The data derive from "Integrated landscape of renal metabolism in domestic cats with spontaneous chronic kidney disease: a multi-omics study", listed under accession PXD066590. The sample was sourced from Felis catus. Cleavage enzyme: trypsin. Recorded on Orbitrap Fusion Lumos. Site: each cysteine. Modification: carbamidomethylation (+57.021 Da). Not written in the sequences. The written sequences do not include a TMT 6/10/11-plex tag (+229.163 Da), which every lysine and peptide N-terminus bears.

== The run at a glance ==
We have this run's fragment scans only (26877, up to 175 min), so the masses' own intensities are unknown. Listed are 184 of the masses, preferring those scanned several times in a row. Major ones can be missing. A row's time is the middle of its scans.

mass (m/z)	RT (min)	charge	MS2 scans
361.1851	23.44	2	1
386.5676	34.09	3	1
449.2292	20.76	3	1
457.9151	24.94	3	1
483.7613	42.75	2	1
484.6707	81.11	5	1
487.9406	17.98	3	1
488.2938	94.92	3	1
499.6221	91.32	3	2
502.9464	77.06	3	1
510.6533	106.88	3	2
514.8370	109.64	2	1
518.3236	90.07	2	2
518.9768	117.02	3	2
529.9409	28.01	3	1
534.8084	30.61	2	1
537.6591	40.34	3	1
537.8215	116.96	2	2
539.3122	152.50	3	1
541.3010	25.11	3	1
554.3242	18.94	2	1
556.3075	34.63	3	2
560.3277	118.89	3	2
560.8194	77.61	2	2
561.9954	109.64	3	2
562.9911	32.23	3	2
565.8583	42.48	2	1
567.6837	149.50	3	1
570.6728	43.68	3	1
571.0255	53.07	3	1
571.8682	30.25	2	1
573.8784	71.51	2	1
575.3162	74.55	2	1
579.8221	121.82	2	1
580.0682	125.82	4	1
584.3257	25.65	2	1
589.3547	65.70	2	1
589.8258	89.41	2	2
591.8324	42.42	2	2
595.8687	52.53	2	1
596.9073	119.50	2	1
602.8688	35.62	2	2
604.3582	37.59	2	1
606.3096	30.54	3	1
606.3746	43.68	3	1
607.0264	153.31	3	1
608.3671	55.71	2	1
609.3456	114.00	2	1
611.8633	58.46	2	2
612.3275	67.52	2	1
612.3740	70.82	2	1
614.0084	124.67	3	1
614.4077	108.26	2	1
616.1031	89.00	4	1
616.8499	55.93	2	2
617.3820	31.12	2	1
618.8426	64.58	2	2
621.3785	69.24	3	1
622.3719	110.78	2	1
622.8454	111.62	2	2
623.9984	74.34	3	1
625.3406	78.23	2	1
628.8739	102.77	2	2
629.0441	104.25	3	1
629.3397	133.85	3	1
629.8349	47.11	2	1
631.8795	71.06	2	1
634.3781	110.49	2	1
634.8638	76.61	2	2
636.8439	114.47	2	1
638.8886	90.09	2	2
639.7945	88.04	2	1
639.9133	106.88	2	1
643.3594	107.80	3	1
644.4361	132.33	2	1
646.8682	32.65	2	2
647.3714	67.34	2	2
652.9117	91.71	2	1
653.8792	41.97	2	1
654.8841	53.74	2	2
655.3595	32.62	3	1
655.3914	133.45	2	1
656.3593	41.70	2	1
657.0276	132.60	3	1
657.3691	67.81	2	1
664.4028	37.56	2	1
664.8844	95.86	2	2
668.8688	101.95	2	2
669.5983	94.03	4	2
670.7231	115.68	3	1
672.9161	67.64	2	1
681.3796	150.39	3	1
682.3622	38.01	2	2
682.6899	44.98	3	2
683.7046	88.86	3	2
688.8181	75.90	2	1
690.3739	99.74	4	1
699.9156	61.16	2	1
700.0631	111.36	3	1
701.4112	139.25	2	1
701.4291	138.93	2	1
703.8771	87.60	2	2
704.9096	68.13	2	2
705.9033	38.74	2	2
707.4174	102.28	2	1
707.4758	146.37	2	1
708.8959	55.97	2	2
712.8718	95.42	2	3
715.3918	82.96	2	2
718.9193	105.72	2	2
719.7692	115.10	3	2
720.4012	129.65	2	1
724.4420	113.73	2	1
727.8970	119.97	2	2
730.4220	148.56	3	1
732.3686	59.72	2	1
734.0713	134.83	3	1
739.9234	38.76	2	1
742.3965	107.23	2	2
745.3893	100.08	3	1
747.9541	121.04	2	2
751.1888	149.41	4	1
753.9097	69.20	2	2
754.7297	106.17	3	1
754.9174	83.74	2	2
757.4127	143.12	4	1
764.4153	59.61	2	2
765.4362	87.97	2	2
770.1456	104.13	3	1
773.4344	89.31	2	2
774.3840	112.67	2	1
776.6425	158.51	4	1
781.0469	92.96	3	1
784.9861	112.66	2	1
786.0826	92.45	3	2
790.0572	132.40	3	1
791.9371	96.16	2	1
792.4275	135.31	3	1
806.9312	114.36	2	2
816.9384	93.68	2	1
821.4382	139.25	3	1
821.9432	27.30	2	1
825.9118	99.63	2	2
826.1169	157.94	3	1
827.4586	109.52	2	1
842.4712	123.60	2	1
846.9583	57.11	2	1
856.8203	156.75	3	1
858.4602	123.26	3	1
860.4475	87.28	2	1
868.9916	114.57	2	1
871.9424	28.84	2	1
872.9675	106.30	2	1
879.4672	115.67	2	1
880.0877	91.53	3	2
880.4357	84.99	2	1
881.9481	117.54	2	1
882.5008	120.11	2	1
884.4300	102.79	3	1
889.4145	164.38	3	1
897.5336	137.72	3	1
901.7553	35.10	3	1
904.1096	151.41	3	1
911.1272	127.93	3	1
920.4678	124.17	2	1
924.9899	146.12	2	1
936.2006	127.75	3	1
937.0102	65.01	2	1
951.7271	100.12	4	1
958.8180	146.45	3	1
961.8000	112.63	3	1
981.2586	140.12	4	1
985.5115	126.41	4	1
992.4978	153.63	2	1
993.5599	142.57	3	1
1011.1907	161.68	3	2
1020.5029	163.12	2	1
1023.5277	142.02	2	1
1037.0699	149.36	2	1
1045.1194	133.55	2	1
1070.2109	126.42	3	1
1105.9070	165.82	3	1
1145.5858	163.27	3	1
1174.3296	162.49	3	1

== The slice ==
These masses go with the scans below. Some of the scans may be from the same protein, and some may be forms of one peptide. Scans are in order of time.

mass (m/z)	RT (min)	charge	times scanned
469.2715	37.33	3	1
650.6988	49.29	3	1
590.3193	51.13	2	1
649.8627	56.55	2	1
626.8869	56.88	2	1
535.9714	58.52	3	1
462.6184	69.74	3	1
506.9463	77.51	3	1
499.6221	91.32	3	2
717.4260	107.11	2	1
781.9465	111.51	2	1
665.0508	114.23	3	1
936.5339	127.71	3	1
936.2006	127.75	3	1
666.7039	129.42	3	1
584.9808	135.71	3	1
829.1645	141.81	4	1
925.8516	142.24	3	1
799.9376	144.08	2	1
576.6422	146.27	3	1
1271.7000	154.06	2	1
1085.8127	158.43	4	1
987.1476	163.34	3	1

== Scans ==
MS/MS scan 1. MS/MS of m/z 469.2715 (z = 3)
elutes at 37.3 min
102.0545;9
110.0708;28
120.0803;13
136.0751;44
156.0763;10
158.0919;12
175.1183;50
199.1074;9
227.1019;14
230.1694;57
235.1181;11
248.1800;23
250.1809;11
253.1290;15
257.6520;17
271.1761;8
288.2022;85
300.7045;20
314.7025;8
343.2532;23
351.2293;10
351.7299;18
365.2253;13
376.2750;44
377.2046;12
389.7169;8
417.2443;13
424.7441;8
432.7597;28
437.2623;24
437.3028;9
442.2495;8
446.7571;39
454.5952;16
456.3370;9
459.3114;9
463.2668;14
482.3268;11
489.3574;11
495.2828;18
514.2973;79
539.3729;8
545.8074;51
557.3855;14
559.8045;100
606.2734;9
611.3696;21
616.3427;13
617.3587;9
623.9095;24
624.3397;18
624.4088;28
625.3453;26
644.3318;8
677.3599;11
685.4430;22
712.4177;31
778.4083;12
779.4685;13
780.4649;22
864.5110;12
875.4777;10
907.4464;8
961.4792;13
Best candidate: IRETYPELR (prob. 0.99)
From: Sidoreflexin (SFXN1, A0ABI7ZQY0)
Peak annotations: 175.1183 y1 | 288.2022 y2 | 417.2443 y3 | 514.2973 y4 | 257.6520 y4^2+ | 677.3599 y5 | 778.4083 y6 | 907.4464 y7 | 343.2532 b1 | 250.1809 b2^2+ | 314.7025 b3^2+ | 365.2253 b4^2+ | 446.7571 b5^2+ | 495.2828 b6^2+ | 559.8045 b7^2+ | 616.3427 b8^2+ | 158.0919 y1-NH3 | 271.1761 y2-NH3 | 482.3268 b2-NH3 | 611.3696 b3-NH3 | 712.4177 b4-NH3 | 875.4777 b5-NH3 | 463.2668 prec-H2O^3+ | 199.1074 int. PE-CO | 227.1019 int. PE | 102.0545 immonium E | 136.0751 immonium Y | 230.1694 cleaved tag

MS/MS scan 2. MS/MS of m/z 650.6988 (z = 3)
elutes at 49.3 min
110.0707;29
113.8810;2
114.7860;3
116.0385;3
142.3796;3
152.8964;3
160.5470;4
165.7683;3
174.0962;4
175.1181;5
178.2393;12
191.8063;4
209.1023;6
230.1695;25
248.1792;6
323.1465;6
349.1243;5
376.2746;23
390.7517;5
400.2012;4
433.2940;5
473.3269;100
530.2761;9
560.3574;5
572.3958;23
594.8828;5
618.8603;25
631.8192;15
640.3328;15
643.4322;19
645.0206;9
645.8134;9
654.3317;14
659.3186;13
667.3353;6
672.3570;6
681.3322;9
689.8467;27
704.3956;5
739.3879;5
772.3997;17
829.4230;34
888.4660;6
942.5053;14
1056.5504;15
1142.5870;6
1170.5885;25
Best candidate: DANELGINNHAVPK (prob. 0.99)
From: Protein GOLM2 (GOLM2, A0ABI8A9S8)
Peak annotations: 376.2746 y1 | 473.3269 y2 | 572.3958 y3 | 643.4322 y4 | 390.7517 y5^2+ | 530.2761 b3 | 659.3186 b4 | 772.3997 b5 | 829.4230 b6 | 942.5053 b7 | 1056.5504 b8 | 1170.5885 b9 | 654.3317 b10^2+ | 689.8467 b11^2+ | 739.3879 b12^2+ | 645.8134 b10-NH3^2+ | 681.3322 b11-NH3^2+ | 1142.5870 a9 | 645.0206 prec-NH3^3+ | 209.1023 int. HA | 323.1465 int. NHA | 110.0707 immonium H | 230.1695 cleaved tag

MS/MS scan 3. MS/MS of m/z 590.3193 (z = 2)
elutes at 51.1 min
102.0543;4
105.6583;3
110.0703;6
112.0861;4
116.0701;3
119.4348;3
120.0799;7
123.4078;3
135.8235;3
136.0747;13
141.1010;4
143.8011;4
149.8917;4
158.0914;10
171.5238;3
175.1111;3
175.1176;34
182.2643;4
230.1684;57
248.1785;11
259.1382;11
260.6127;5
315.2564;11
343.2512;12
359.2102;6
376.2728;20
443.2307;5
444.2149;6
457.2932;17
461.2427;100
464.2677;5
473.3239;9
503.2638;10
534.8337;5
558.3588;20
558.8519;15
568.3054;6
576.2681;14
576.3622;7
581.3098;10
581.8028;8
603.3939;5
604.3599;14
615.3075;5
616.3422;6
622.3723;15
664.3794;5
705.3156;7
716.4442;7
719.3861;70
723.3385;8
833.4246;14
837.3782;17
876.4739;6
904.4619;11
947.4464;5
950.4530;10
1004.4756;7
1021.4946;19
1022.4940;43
Best candidate: INFN(deam)NATR (prob. 0.99)
From: gamma-butyrobetaine dioxygenase (BBOX1, A0ABI7XT10)
Peak annotations: 175.1176 y1 | 461.2427 y4 | 576.2681 y5 | 723.3385 y6 | 837.3782 y7 | 343.2512 b1 | 457.2932 b2 | 604.3599 b3 | 719.3861 b4 | 833.4246 b5 | 904.4619 b6 | 158.0914 y1-NH3 | 259.1382 y2-NH3 | 443.2307 y4-H2O | 444.2149 y4-NH3 | 315.2564 a1 | 576.3622 a3 | 876.4739 a6 | 581.3098 prec-H2O^2+ | 581.8028 prec-NH3^2+ | 112.0861 immonium R-NH3 | 120.0799 immonium F | 230.1684 cleaved tag

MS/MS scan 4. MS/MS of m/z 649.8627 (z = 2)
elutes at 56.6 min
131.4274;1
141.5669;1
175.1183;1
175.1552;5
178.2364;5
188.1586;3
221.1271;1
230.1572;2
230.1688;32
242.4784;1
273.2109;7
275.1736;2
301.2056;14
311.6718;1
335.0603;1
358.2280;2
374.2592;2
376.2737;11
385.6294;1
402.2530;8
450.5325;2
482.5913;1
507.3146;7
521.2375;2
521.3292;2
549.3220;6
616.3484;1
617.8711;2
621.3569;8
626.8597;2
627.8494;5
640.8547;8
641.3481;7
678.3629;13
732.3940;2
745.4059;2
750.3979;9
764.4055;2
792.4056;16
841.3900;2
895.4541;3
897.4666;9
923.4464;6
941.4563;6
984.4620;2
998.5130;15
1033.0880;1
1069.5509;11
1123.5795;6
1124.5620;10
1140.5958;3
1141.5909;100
Best candidate: ATFENMK (prob. 0.99)
From: Sulfotransferase (LOC101091113, A0ABI7XJ22)
Peak annotations: 376.2737 y1 | 507.3146 y2 | 621.3569 y3 | 750.3979 y4 | 897.4666 y5 | 998.5130 y6 | 301.2056 b1 | 402.2530 b2 | 549.3220 b3 | 678.3629 b4 | 792.4056 b5 | 923.4464 b6 | 732.3940 y4-H2O | 273.2109 a1 | 374.2592 a2 | 521.3292 a3 | 764.4055 a5 | 895.4541 a6 | 640.8547 prec-H2O^2+ | 641.3481 prec-NH3^2+ | 230.1688 cleaved tag

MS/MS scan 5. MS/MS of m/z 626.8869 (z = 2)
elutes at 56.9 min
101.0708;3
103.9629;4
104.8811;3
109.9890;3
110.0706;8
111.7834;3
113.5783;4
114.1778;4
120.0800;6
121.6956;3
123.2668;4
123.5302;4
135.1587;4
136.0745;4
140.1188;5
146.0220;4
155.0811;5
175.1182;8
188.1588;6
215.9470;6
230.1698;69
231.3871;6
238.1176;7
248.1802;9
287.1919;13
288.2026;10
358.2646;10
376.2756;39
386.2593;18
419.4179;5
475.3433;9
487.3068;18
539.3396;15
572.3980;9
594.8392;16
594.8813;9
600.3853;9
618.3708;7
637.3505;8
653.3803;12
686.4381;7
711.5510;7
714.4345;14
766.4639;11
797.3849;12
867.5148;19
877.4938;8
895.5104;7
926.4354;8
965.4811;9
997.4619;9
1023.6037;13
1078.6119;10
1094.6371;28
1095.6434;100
Best candidate: GVTINYK (prob. 0.99)
From: a variant or close relative of Integrin beta-1 (ITGB1, P53713)
Peak annotations: 376.2756 y1 | 539.3396 y2 | 653.3803 y3 | 766.4639 y4 | 867.5148 y5 | 287.1919 b1 | 386.2593 b2 | 487.3068 b3 | 600.3853 b4 | 714.4345 b5 | 877.4938 b6 | 358.2646 a2 | 572.3980 a4 | 686.4381 a5 | 618.3708 prec-NH3^2+ | 136.0745 immonium Y | 230.1698 cleaved tag

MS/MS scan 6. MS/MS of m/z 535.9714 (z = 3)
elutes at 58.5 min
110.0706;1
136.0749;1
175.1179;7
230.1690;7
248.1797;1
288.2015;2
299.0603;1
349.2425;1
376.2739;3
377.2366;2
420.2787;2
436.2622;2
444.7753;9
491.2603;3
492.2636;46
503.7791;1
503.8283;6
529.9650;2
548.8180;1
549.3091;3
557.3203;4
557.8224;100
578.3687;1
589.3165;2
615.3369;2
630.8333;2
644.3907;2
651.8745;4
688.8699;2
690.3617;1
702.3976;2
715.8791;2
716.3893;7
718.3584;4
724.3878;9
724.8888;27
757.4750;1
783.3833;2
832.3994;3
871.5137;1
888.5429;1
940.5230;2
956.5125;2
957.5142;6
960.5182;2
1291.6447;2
Best candidate: FDPENIKER (prob. 0.99)
From: Cytochrome P450 family 4 subfamily F member 3 (CYP4F3, A0ABI8AG90)
Peak annotations: 175.1179 y1 | 888.5429 y5 | 444.7753 y5^2+ | 557.8224 y7^2+ | 615.3369 y8^2+ | 377.2366 b1 | 492.2636 b2 | 589.3165 b3 | 718.3584 b4 | 832.3994 b5 | 651.8745 b7^2+ | 716.3893 b8^2+ | 644.3907 y3-NH3 | 757.4750 y4-NH3 | 871.5137 y5-NH3 | 436.2622 y5-NH3^2+ | 548.8180 y7-H2O^2+ | 549.3091 y7-NH3^2+ | 349.2425 a1 | 690.3617 a4 | 529.9650 prec-H2O^3+ | 940.5230 int. PENIKE | 230.1690 cleaved tag

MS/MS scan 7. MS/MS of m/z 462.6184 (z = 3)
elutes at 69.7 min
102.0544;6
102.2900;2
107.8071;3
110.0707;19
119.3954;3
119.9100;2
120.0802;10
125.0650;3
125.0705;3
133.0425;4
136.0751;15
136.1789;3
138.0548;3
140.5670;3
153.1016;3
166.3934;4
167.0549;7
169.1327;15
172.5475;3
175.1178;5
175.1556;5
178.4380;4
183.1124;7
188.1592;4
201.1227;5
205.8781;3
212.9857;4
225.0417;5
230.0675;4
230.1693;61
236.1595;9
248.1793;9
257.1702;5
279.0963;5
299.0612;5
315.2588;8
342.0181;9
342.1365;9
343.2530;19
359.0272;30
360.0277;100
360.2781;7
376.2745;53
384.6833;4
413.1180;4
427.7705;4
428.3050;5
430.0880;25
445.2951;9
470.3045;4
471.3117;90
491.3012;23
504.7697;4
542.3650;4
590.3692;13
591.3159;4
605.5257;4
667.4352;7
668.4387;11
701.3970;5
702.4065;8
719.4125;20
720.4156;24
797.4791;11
Best candidate: IQPVEVDK (prob. 0.99)
From: Glycine cleavage system P protein (GLDC, A0ABI7X759)
Peak annotations: 376.2745 y1 | 491.3012 y2 | 590.3692 y3 | 719.4125 y4 | 343.2530 b1 | 471.3117 b2 | 667.4352 b4 | 701.3970 y4-H2O | 315.2588 a1 | 102.0544 immonium E | 230.1693 cleaved tag

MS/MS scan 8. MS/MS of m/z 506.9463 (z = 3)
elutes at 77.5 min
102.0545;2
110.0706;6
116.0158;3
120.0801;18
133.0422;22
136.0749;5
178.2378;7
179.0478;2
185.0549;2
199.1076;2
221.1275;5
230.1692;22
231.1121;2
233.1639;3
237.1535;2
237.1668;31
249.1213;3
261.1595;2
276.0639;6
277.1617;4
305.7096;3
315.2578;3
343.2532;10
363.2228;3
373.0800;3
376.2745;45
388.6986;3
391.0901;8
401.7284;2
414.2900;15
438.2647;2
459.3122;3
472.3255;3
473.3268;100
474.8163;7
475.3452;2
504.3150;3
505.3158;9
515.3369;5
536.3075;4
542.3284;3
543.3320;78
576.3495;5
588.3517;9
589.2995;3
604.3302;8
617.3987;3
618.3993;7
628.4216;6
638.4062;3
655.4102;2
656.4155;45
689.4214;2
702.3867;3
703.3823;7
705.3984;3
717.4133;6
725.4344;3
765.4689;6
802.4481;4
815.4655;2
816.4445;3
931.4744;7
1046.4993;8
Best candidate: SPELCETPK (prob. 0.70)
From: ZBR-type domain-containing protein (FBXO43, A0ABI7Y442), if the peptide is right
Peak annotations: 376.2745 y1 | 473.3268 y2 | 237.1668 y2^2+ | 1046.4993 b7 | 102.0545 immonium E | 133.0422 immonium C(cam) | 230.1692 cleaved tag

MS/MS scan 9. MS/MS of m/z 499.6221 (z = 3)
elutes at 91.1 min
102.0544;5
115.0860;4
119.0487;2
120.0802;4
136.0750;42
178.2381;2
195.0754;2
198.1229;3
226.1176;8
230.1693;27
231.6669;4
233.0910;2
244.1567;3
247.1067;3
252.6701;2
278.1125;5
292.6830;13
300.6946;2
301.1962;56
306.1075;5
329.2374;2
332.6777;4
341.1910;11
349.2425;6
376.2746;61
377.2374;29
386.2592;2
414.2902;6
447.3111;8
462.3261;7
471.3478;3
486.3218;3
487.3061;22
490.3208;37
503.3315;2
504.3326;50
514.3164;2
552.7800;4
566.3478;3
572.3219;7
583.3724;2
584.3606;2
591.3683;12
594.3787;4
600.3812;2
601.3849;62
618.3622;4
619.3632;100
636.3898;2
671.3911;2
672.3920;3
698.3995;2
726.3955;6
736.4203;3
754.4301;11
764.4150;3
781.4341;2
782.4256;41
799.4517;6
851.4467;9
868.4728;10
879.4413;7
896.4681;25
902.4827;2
Best candidate: FIEYNPQK (prob. 0.99)
From: Sulfotransferase (LOC101091113, A0ABI7XJ22)
Peak annotations: 376.2746 y1 | 504.3326 y2 | 252.6701 y2^2+ | 601.3849 y3 | 301.1962 y3^2+ | 377.2374 b1 | 490.3208 b2 | 619.3632 b3 | 782.4256 b4 | 896.4681 b5 | 486.3218 y2-H2O | 487.3061 y2-NH3 | 244.1567 y2-NH3^2+ | 583.3724 y3-H2O | 584.3606 y3-NH3 | 292.6830 y3-NH3^2+ | 698.3995 y4-NH3 | 764.4150 b4-H2O | 879.4413 b5-NH3 | 349.2425 a1 | 462.3261 a2 | 591.3683 a3 | 754.4301 a4 | 868.4728 a5 | 198.1229 int. PQ-CO | 226.1176 int. PQ | 278.1125 int. YN | 102.0544 immonium E | 120.0802 immonium F | 136.0750 immonium Y | 230.1693 cleaved tag

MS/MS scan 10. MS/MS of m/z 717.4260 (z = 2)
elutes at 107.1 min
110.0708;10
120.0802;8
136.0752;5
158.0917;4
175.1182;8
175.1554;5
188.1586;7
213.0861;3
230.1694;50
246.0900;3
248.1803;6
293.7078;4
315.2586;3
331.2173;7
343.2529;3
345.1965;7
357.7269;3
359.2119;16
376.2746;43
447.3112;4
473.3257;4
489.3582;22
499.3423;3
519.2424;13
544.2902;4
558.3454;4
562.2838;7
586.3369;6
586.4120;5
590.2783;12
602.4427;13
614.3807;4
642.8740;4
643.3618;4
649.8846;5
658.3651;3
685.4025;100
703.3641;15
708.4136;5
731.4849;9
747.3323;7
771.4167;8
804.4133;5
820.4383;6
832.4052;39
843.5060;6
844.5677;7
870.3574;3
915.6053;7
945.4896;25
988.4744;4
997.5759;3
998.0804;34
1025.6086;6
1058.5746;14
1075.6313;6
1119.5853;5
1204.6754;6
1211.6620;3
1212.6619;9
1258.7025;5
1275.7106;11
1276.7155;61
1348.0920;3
Best candidate: ECALEIIK (prob. 0.99)
From: 11-beta-hydroxysteroid dehydrogenase 1 (HSD11B1, A0ABI7W8E6)
Peak annotations: 376.2746 y1 | 489.3582 y2 | 602.4427 y3 | 731.4849 y4 | 844.5677 y5 | 915.6053 y6 | 1075.6313 y7 | 359.2119 b1 | 519.2424 b2 | 590.2783 b3 | 703.3641 b4 | 832.4052 b5 | 945.4896 b6 | 1058.5746 b7 | 331.2173 a1 | 562.2838 a3 | 804.4133 a5 | 708.4136 prec-H2O^2+ | 230.1694 cleaved tag

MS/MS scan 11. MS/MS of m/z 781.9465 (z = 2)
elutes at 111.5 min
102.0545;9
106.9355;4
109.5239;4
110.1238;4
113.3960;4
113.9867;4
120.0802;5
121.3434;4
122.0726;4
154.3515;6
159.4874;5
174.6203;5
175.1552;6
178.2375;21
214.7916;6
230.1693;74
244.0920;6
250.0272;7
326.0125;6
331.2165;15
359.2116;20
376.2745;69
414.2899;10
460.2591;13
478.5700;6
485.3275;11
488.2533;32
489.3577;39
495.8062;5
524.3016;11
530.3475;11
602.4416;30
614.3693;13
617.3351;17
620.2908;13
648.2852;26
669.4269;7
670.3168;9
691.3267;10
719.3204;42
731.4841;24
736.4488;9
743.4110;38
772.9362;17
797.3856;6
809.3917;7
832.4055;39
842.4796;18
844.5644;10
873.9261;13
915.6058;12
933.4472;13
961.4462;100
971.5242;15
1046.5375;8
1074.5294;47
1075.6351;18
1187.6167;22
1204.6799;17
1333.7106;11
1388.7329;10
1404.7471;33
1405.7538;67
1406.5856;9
Against scan 10, the neutral mass is about 129.04 Da heavier. The peaks in common include scan 10's b1, y1, y2, y3, y4, y5, y6 and y7. Shifted by that mass: that scan's b2 to 648.2852 (b3 here), b3 to 719.3204 (b4 here), b4 to 832.4055 (b5 here), b5 to 961.4462 (b6 here), b6 to 1074.5294 (b7 here).
Best candidate: EECALEIIK (prob. 0.99)
From: 11-beta-hydroxysteroid dehydrogenase 1 (HSD11B1, A0ABI7W8E6)
Peak annotations: 376.2745 y1 | 489.3577 y2 | 602.4416 y3 | 731.4841 y4 | 844.5644 y5 | 915.6058 y6 | 1075.6351 y7 | 1204.6799 y8 | 359.2116 b1 | 488.2533 b2 | 648.2852 b3 | 719.3204 b4 | 832.4055 b5 | 961.4462 b6 | 1074.5294 b7 | 1187.6167 b8 | 331.2165 a1 | 460.2591 a2 | 620.2908 a3 | 691.3267 a4 | 933.4472 a6 | 1046.5375 a7 | 772.9362 prec-H2O^2+ | 102.0545 immonium E | 230.1693 cleaved tag

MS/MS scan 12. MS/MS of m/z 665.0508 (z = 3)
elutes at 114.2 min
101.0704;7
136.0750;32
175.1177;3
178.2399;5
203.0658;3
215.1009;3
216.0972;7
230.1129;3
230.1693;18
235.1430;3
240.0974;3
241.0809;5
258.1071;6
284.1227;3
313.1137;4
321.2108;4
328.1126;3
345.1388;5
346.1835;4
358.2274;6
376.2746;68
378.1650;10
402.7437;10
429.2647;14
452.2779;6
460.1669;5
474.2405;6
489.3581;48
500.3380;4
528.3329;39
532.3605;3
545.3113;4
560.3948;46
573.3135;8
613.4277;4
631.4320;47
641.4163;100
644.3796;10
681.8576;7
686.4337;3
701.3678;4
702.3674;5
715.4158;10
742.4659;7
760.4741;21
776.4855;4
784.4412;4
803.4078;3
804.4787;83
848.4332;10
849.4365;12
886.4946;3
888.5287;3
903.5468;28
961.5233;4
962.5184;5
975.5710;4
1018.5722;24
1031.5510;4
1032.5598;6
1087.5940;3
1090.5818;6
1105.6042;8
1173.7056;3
Best candidate: QAVLYVDSQEAALK (prob. 0.99)
From: Ketimine reductase mu-crystallin (CRYM, A0ABI7YTM2)
Peak annotations: 376.2746 y1 | 489.3581 y2 | 560.3948 y3 | 631.4320 y4 | 760.4741 y5 | 888.5287 y6 | 975.5710 y7 | 1090.5818 y8 | 358.2274 b1 | 429.2647 b2 | 528.3329 b3 | 641.4163 b4 | 804.4787 b5 | 903.5468 b6 | 1018.5722 b7 | 1105.6042 b8 | 613.4277 y4-H2O | 742.4659 y5-H2O | 1087.5940 b8-H2O | 500.3380 a3 | 776.4855 a5 | 203.0658 int. DS | 215.1009 int. VD | 216.0972 int. SQ | 230.1129 int. QE-CO | 240.0974 int. QE-H2O | 258.1071 int. QE | 345.1388 int. SQE | 378.1650 int. YVD | 460.1669 int. DSQE | 101.0704 immonium Q | 136.0750 immonium Y | 230.1693 cleaved tag

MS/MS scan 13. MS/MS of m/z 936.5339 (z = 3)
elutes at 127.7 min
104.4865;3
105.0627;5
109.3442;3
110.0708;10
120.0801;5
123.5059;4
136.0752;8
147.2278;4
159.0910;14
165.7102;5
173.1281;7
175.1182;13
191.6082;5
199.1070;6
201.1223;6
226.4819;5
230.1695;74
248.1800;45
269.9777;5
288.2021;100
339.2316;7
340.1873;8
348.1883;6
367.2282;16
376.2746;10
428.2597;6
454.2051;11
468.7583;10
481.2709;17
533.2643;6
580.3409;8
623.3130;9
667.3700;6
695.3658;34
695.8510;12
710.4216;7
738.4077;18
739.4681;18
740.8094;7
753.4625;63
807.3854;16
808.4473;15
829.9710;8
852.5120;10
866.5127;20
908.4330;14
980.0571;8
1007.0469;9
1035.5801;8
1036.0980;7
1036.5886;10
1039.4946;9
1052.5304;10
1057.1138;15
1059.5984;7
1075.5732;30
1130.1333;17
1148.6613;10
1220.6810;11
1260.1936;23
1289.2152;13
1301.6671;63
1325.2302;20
Best candidate: HNVDLQVLKPEPELLYGDLR at M+1 (prob. 0.99)
From: Polymeric immunoglobulin receptor (PIGR, A0ABI7W8F2)
Peak annotations: 175.1182 y1 | 288.2021 y2 | 623.3130 y5 | 1075.5732 y9 | 1301.6671 y11 | 829.9710 y12^2+ | 1220.6810 y19^2+ | 367.2282 b1 | 481.2709 b2 | 580.3409 b3 | 695.3658 b4 | 348.1883 b4^2+ | 808.4473 b5 | 468.7583 b6^2+ | 1035.5801 b7 | 1148.6613 b8 | 753.4625 b9^2+ | 866.5127 b11^2+ | 1036.0980 b14^2+ | 1260.1936 b18^2+ | 339.2316 a1 | 667.3700 a4 | 340.1873 int. PEL | 110.0708 immonium H | 136.0752 immonium Y | 230.1695 cleaved tag | 1036.5886 b14^2+ isotope

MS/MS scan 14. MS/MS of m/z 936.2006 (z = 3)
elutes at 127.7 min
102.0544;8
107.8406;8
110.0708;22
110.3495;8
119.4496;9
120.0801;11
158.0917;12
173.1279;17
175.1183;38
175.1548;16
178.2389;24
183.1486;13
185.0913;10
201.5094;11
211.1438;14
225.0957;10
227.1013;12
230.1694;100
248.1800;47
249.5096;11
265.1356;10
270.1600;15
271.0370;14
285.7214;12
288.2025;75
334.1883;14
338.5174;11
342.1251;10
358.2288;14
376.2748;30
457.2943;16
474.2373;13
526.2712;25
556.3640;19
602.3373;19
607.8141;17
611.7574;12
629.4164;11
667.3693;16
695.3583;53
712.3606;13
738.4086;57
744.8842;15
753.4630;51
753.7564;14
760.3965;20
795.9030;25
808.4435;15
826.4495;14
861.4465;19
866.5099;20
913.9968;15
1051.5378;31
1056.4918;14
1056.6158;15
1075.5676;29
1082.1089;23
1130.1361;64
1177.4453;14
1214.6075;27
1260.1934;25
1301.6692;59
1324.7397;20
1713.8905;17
Best candidate: HNVDLQVLKPEPELLYGDLR (prob. 0.90)
From: Polymeric immunoglobulin receptor (PIGR, A0ABI7W8F2)
Peak annotations: 175.1183 y1 | 288.2025 y2 | 1075.5676 y9 | 1301.6692 y11 | 1056.6158 y16^2+ | 695.3583 b4 | 808.4435 b5 | 753.4630 b9^2+ | 866.5099 b11^2+ | 1260.1934 b18^2+ | 158.0917 y1-NH3 | 667.3693 a4 | 102.0544 immonium E | 110.0708 immonium H | 230.1694 cleaved tag

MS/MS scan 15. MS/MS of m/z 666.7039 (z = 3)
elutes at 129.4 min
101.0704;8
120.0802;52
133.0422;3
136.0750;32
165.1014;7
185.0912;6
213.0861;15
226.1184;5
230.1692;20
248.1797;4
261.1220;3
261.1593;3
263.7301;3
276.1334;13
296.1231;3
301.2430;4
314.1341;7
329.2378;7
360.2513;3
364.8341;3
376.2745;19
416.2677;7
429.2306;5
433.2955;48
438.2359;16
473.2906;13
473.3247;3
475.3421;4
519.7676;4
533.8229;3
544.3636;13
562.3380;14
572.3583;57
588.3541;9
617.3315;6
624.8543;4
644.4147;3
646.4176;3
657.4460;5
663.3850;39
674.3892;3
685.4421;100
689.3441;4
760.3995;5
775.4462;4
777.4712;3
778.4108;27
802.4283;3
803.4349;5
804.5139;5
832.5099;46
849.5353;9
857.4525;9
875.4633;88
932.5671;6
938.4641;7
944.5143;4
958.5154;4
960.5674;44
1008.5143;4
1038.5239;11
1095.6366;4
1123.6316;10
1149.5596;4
Best candidate: VSGVLFQYPDTEGK (prob. 0.99)
From: Glycine cleavage system P protein (GLDC, A0ABI7X759)
Peak annotations: 376.2745 y1 | 433.2955 y2 | 562.3380 y3 | 663.3850 y4 | 778.4108 y5 | 875.4633 y6 | 438.2359 y6^2+ | 1038.5239 y7 | 519.7676 y7^2+ | 329.2378 b1 | 416.2677 b2 | 473.2906 b3 | 572.3583 b4 | 685.4421 b5 | 832.5099 b6 | 960.5674 b7 | 1123.6316 b8 | 760.3995 y5-H2O | 857.4525 y6-H2O | 429.2306 y6-H2O^2+ | 1149.5596 y8-NH3 | 301.2430 a1 | 544.3636 a4 | 657.4460 a5 | 804.5139 a6 | 932.5671 a7 | 1095.6366 a8 | 185.0912 int. PD-CO | 213.0861 int. PD | 261.1220 int. YP | 261.1593 int. LF | 276.1334 int. FQ | 296.1231 int. PDT-H2O | 314.1341 int. PDT | 101.0704 immonium Q | 120.0802 immonium F | 136.0750 immonium Y | 230.1692 cleaved tag

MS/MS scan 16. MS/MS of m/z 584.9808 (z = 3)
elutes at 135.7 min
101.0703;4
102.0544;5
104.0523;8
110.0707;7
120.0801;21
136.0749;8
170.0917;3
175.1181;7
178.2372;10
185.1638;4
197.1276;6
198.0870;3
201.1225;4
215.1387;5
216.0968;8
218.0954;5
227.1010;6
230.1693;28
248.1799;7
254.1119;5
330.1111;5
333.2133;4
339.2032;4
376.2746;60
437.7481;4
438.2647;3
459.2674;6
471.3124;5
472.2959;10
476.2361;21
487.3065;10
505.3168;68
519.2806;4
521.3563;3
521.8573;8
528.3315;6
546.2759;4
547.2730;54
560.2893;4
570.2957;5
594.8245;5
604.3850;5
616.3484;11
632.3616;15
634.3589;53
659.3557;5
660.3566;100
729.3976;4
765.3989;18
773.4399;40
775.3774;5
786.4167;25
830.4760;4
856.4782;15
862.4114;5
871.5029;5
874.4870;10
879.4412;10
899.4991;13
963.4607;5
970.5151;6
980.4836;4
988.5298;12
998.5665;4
Best candidate: MDAILTNMEEK (prob. 0.99)
From: 5-phosphohydroxy-L-lysine phospho-lyase (PHYKPL, A0ABI7ZHG5)
Peak annotations: 376.2746 y1 | 505.3168 y2 | 634.3589 y3 | 765.3989 y4 | 879.4412 y5 | 980.4836 y6 | 476.2361 b2 | 547.2730 b3 | 660.3566 b4 | 773.4399 b5 | 874.4870 b6 | 988.5298 b7 | 487.3065 y2-H2O | 616.3484 y3-H2O | 862.4114 y5-NH3 | 963.4607 y6-NH3 | 594.8245 y8-H2O^2+ | 856.4782 b6-H2O | 970.5151 b7-H2O | 333.2133 a1 | 519.2806 a3 | 632.3616 a4 | 197.1276 int. LT-H2O | 198.0870 int. TN-H2O | 215.1387 int. LT | 216.0968 int. TN | 102.0544 immonium E | 104.0523 immonium M | 230.1693 cleaved tag

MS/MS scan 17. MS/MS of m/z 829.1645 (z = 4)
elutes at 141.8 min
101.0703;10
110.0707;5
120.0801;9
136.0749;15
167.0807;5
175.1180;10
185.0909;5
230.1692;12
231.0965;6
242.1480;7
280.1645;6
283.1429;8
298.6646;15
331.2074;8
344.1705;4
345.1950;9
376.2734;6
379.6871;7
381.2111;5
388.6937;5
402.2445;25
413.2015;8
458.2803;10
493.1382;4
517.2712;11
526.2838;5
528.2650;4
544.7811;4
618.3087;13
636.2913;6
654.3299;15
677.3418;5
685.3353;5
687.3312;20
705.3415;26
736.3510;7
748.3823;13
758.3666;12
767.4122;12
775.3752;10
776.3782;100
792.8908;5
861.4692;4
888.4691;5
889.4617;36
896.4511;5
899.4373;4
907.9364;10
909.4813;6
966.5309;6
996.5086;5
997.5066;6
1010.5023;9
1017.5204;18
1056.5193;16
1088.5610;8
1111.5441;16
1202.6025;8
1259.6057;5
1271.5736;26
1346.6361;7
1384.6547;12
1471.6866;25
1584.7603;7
Best candidate: DICSALQANPSLTELSLCTNELHDAGVR (prob. 0.99)
From: Ribonuclease inhibitor (RNH1, A0ABI7W5Q9)
Peak annotations: 175.1180 y1 | 331.2074 y3 | 402.2445 y4 | 517.2712 y5 | 654.3299 y6 | 767.4122 y7 | 896.4511 y8 | 1010.5023 y9 | 1111.5441 y10 | 1271.5736 y11 | 636.2913 y11^2+ | 1384.6547 y12 | 1471.6866 y13 | 736.3510 y13^2+ | 1584.7603 y14 | 792.8908 y14^2+ | 907.9364 y16^2+ | 1056.5193 y19^2+ | 899.4373 y25^3+ | 345.1950 b1 | 458.2803 b2 | 618.3087 b3 | 705.3415 b4 | 776.3782 b5 | 889.4617 b6 | 1017.5204 b7 | 1088.5610 b8 | 1202.6025 b9 | 687.3312 b4-H2O | 758.3666 b5-H2O | 677.3418 a4 | 748.3823 a5 | 861.4692 a6 | 167.0807 int. PS-H2O | 185.0909 int. PS | 231.0965 int. TE | 242.1480 int. LQ | 283.1429 int. ANP | 528.2650 int. PSLTE | 101.0703 immonium Q | 110.0707 immonium H | 230.1692 cleaved tag

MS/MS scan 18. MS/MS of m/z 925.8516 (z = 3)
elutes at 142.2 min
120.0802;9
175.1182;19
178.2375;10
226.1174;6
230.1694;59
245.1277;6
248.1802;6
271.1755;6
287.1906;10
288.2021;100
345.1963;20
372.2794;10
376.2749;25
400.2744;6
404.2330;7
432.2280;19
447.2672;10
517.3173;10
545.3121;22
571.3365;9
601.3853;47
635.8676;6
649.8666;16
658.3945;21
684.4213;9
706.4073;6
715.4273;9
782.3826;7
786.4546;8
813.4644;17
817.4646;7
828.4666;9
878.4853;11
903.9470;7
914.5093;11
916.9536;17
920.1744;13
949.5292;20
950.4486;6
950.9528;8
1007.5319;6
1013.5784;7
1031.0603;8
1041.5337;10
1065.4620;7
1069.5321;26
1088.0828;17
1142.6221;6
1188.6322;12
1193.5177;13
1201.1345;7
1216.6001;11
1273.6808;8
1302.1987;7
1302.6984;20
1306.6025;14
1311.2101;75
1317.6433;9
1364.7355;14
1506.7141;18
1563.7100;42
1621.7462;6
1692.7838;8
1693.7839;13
Best candidate: GIGNLETVERIPFIEYNPQK (prob. 0.99)
From: Sulfotransferase (LOC101091113, A0ABI7XJ22)
Peak annotations: 376.2749 y1 | 601.3853 y3 | 715.4273 y4 | 878.4853 y5 | 1007.5319 y6 | 1364.7355 y9 | 817.4646 y11^2+ | 1188.6322 y18^2+ | 287.1906 b1 | 400.2744 b2 | 571.3365 b4 | 684.4213 b5 | 813.4644 b6 | 914.5093 b7 | 1013.5784 b8 | 1142.6221 b9 | 649.8666 b10^2+ | 706.4073 b11^2+ | 828.4666 b13^2+ | 949.5292 b15^2+ | 1031.0603 b16^2+ | 1088.0828 b17^2+ | 372.2794 a2 | 920.1744 prec-NH3^3+ | 120.0802 immonium F | 230.1694 cleaved tag

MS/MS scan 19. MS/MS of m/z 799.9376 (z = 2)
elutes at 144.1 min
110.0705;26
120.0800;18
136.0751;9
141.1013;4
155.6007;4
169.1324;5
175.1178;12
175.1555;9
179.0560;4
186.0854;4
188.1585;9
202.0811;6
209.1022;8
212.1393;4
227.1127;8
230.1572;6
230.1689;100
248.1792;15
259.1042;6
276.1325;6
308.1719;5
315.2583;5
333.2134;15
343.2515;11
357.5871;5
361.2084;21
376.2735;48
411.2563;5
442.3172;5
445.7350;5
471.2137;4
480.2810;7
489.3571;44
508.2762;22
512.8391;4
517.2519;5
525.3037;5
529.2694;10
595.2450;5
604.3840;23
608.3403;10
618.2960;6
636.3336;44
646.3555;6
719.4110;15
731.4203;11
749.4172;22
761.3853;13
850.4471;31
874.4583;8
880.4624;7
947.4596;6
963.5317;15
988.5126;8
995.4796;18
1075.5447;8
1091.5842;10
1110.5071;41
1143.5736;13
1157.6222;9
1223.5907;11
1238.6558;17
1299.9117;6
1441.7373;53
Best candidate: MFQIMDDIK (prob. 0.99)
From: Alanine--glyoxylate aminotransferase (AGXT, P41689)
Peak annotations: 376.2735 y1 | 489.3571 y2 | 604.3840 y3 | 719.4110 y4 | 850.4471 y5 | 963.5317 y6 | 1091.5842 y7 | 1238.6558 y8 | 361.2084 b1 | 508.2762 b2 | 636.3336 b3 | 749.4172 b4 | 880.4624 b5 | 995.4796 b6 | 1110.5071 b7 | 1223.5907 b8 | 333.2134 a1 | 480.2810 a2 | 608.3403 a3 | 276.1325 int. FQ | 120.0800 immonium F | 230.1689 cleaved tag

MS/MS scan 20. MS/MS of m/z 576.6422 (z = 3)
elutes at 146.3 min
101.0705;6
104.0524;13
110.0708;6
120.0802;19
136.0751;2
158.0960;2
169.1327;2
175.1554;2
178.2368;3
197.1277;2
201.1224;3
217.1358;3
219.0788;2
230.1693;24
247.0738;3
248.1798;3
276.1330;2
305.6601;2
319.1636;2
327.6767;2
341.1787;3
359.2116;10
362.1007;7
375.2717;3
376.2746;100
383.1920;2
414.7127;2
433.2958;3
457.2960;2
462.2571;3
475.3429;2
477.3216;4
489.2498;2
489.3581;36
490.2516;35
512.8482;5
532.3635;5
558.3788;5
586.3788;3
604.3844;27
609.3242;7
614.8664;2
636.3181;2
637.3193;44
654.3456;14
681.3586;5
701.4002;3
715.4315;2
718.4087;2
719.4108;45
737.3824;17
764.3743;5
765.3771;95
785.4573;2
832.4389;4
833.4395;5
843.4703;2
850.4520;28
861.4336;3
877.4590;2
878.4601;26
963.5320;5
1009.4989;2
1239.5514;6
Relative to scan 19, the neutral mass is about 129.04 Da heavier. The peaks in common include that scan's y1, y2, y3, y4, y5 and y6. Moved by the same mass: that scan's b1 to 490.2516 (b2 here), b2 to 637.3193 (b3 here), b3 to 765.3771 (b4 here), b4 to 878.4601 (b5 here), b5 to 1009.4989 (b6 here).
Best candidate: EMFQIMDDIK (prob. 0.99)
From: Alanine--glyoxylate aminotransferase (AGXT, P41689)
Peak annotations: 376.2746 y1 | 489.3581 y2 | 604.3844 y3 | 719.4108 y4 | 850.4520 y5 | 963.5320 y6 | 359.2116 b1 | 490.2516 b2 | 637.3193 b3 | 765.3771 b4 | 878.4601 b5 | 1009.4989 b6 | 1239.5514 b8 | 586.3788 y3-H2O | 701.4002 y4-H2O | 832.4389 y5-H2O | 861.4336 b5-NH3 | 462.2571 a2 | 609.3242 a3 | 737.3824 a4 | 219.0788 int. MD-CO | 247.0738 int. MD | 276.1330 int. FQ | 362.1007 int. MDD | 101.0705 immonium Q | 104.0524 immonium M | 120.0802 immonium F | 230.1693 cleaved tag

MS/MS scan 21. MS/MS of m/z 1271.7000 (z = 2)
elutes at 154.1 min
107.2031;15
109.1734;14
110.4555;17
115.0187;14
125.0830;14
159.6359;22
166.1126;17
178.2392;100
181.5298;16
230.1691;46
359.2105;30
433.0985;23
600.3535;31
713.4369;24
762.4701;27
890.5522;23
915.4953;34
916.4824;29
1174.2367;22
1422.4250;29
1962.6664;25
Best candidate: ELQLSDNPLGDAGLQLLCK (prob. 0.90)
From: Ribonuclease inhibitor (RNH1, A0ABI7W5Q9)
Peak annotations: 762.4701 y4 | 359.2105 b1 | 600.3535 b3 | 713.4369 b4 | 915.4953 b6 | 230.1691 cleaved tag

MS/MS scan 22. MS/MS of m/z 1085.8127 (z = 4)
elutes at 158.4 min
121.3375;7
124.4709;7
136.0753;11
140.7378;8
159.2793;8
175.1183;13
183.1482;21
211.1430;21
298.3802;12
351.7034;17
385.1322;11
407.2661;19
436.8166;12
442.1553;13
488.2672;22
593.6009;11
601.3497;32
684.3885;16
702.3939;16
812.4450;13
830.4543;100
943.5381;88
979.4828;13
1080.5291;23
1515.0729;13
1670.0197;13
Best candidate: NGSITQIPILTMPNDDITHPIPDLTGYITEGQIYVDR (prob. 0.60)
From: V-type proton ATPase subunit B, brain isoform (PGM1, A0ABI7ZMF7), if the peptide is right
Peak annotations: 175.1183 y1 | 979.4828 y8 | 1080.5291 y9 | 488.2672 b3 | 601.3497 b4 | 702.3939 b5 | 830.4543 b6 | 943.5381 b7 | 684.3885 b5-H2O | 812.4450 b6-H2O | 183.1482 int. IP-CO | 211.1430 int. IP | 442.1553 int. PNDD | 136.0753 immonium Y

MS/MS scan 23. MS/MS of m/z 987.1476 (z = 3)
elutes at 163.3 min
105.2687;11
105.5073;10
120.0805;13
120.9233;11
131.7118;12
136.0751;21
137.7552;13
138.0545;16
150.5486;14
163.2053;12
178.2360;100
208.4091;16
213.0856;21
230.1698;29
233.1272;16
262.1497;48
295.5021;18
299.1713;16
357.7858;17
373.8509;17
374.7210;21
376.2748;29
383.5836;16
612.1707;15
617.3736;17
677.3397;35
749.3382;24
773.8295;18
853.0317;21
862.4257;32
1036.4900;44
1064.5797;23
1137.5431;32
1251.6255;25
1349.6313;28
Best candidate: GAFGDMLDTPDPYVELFISSTPDSR (prob. 0.90)
From: Phospholipase A2 (PLA2G4A, A0ABI7WBN1)
Peak annotations: 262.1497 y2 | 749.3382 y7 | 862.4257 y8 | 1251.6255 y11 | 677.3397 b5 | 1036.4900 b8 | 1137.5431 b9 | 1349.6313 b11 | 120.0805 immonium F | 136.0751 immonium Y | 230.1698 cleaved tag

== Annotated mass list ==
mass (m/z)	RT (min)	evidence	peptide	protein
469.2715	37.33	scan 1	IRETYPELR	SFXN1
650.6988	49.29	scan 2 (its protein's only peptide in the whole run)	DANELGINNHAVPK	GOLM2 (rests on one peptide)
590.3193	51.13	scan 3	INFN(deam)NATR	BBOX1
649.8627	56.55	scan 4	ATFENMK	Sulfotransferase (A0ABI7XJ22)
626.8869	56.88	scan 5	GVTINYK	a variant or close relative of ITGB1
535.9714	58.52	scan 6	FDPENIKER	CYP4F3
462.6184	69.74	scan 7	IQPVEVDK	GLDC
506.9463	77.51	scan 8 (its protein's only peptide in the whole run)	SPELCETPK (uncertain)	FBXO43, if the peptide is right (rests on one peptide)
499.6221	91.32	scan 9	FIEYNPQK	Sulfotransferase (A0ABI7XJ22)
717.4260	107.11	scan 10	ECALEIIK	HSD11B1
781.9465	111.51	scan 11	EECALEIIK	HSD11B1
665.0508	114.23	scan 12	QAVLYVDSQEAALK	CRYM
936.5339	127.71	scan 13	HNVDLQVLKPEPELLYGDLR at M+1	PIGR
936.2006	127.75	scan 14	HNVDLQVLKPEPELLYGDLR	PIGR
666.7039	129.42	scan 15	VSGVLFQYPDTEGK	GLDC
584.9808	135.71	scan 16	MDAILTNMEEK	PHYKPL
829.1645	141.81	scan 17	DICSALQANPSLTELSLCTNELHDAGVR	RNH1
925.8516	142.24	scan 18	GIGNLETVERIPFIEYNPQK	Sulfotransferase (A0ABI7XJ22)
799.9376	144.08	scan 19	MFQIMDDIK	AGXT
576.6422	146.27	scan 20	EMFQIMDDIK	AGXT
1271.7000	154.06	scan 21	ELQLSDNPLGDAGLQLLCK	RNH1
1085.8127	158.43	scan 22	NGSITQIPILTMPNDDITHPIPDLTGYITEGQIYVDR (uncertain)	PGM1, if the peptide is right
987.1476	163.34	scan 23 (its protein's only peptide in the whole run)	GAFGDMLDTPDPYVELFISSTPDSR	PLA2G4A (rests on one peptide)

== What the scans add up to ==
- Scans 4, 9 and 18: 3 peptides of Sulfotransferase (LOC101091113, A0ABI7XJ22). These scans cover residues 84-103 and 236-242 of its 308 residues.
- Scans 7 and 15: 2 peptides of Glycine cleavage system P protein (GLDC, A0ABI7X759). These scans cover residues 258-271 and 664-671 of its 1019 residues.
- Scans 10 and 11: 2 peptides of 11-beta-hydroxysteroid dehydrogenase 1 (HSD11B1, A0ABI7W8E6). These scans cover residues 239-247 of its 292 residues.
- Scans 17 and 21: 2 peptides of Ribonuclease inhibitor (RNH1, A0ABI7W5Q9). These scans cover residues 85-112 and 155-173 of its 499 residues.
- Scans 19 and 20: 2 peptides of Alanine--glyoxylate aminotransferase (AGXT, P41689). These scans cover residues 74-83 of its 414 residues.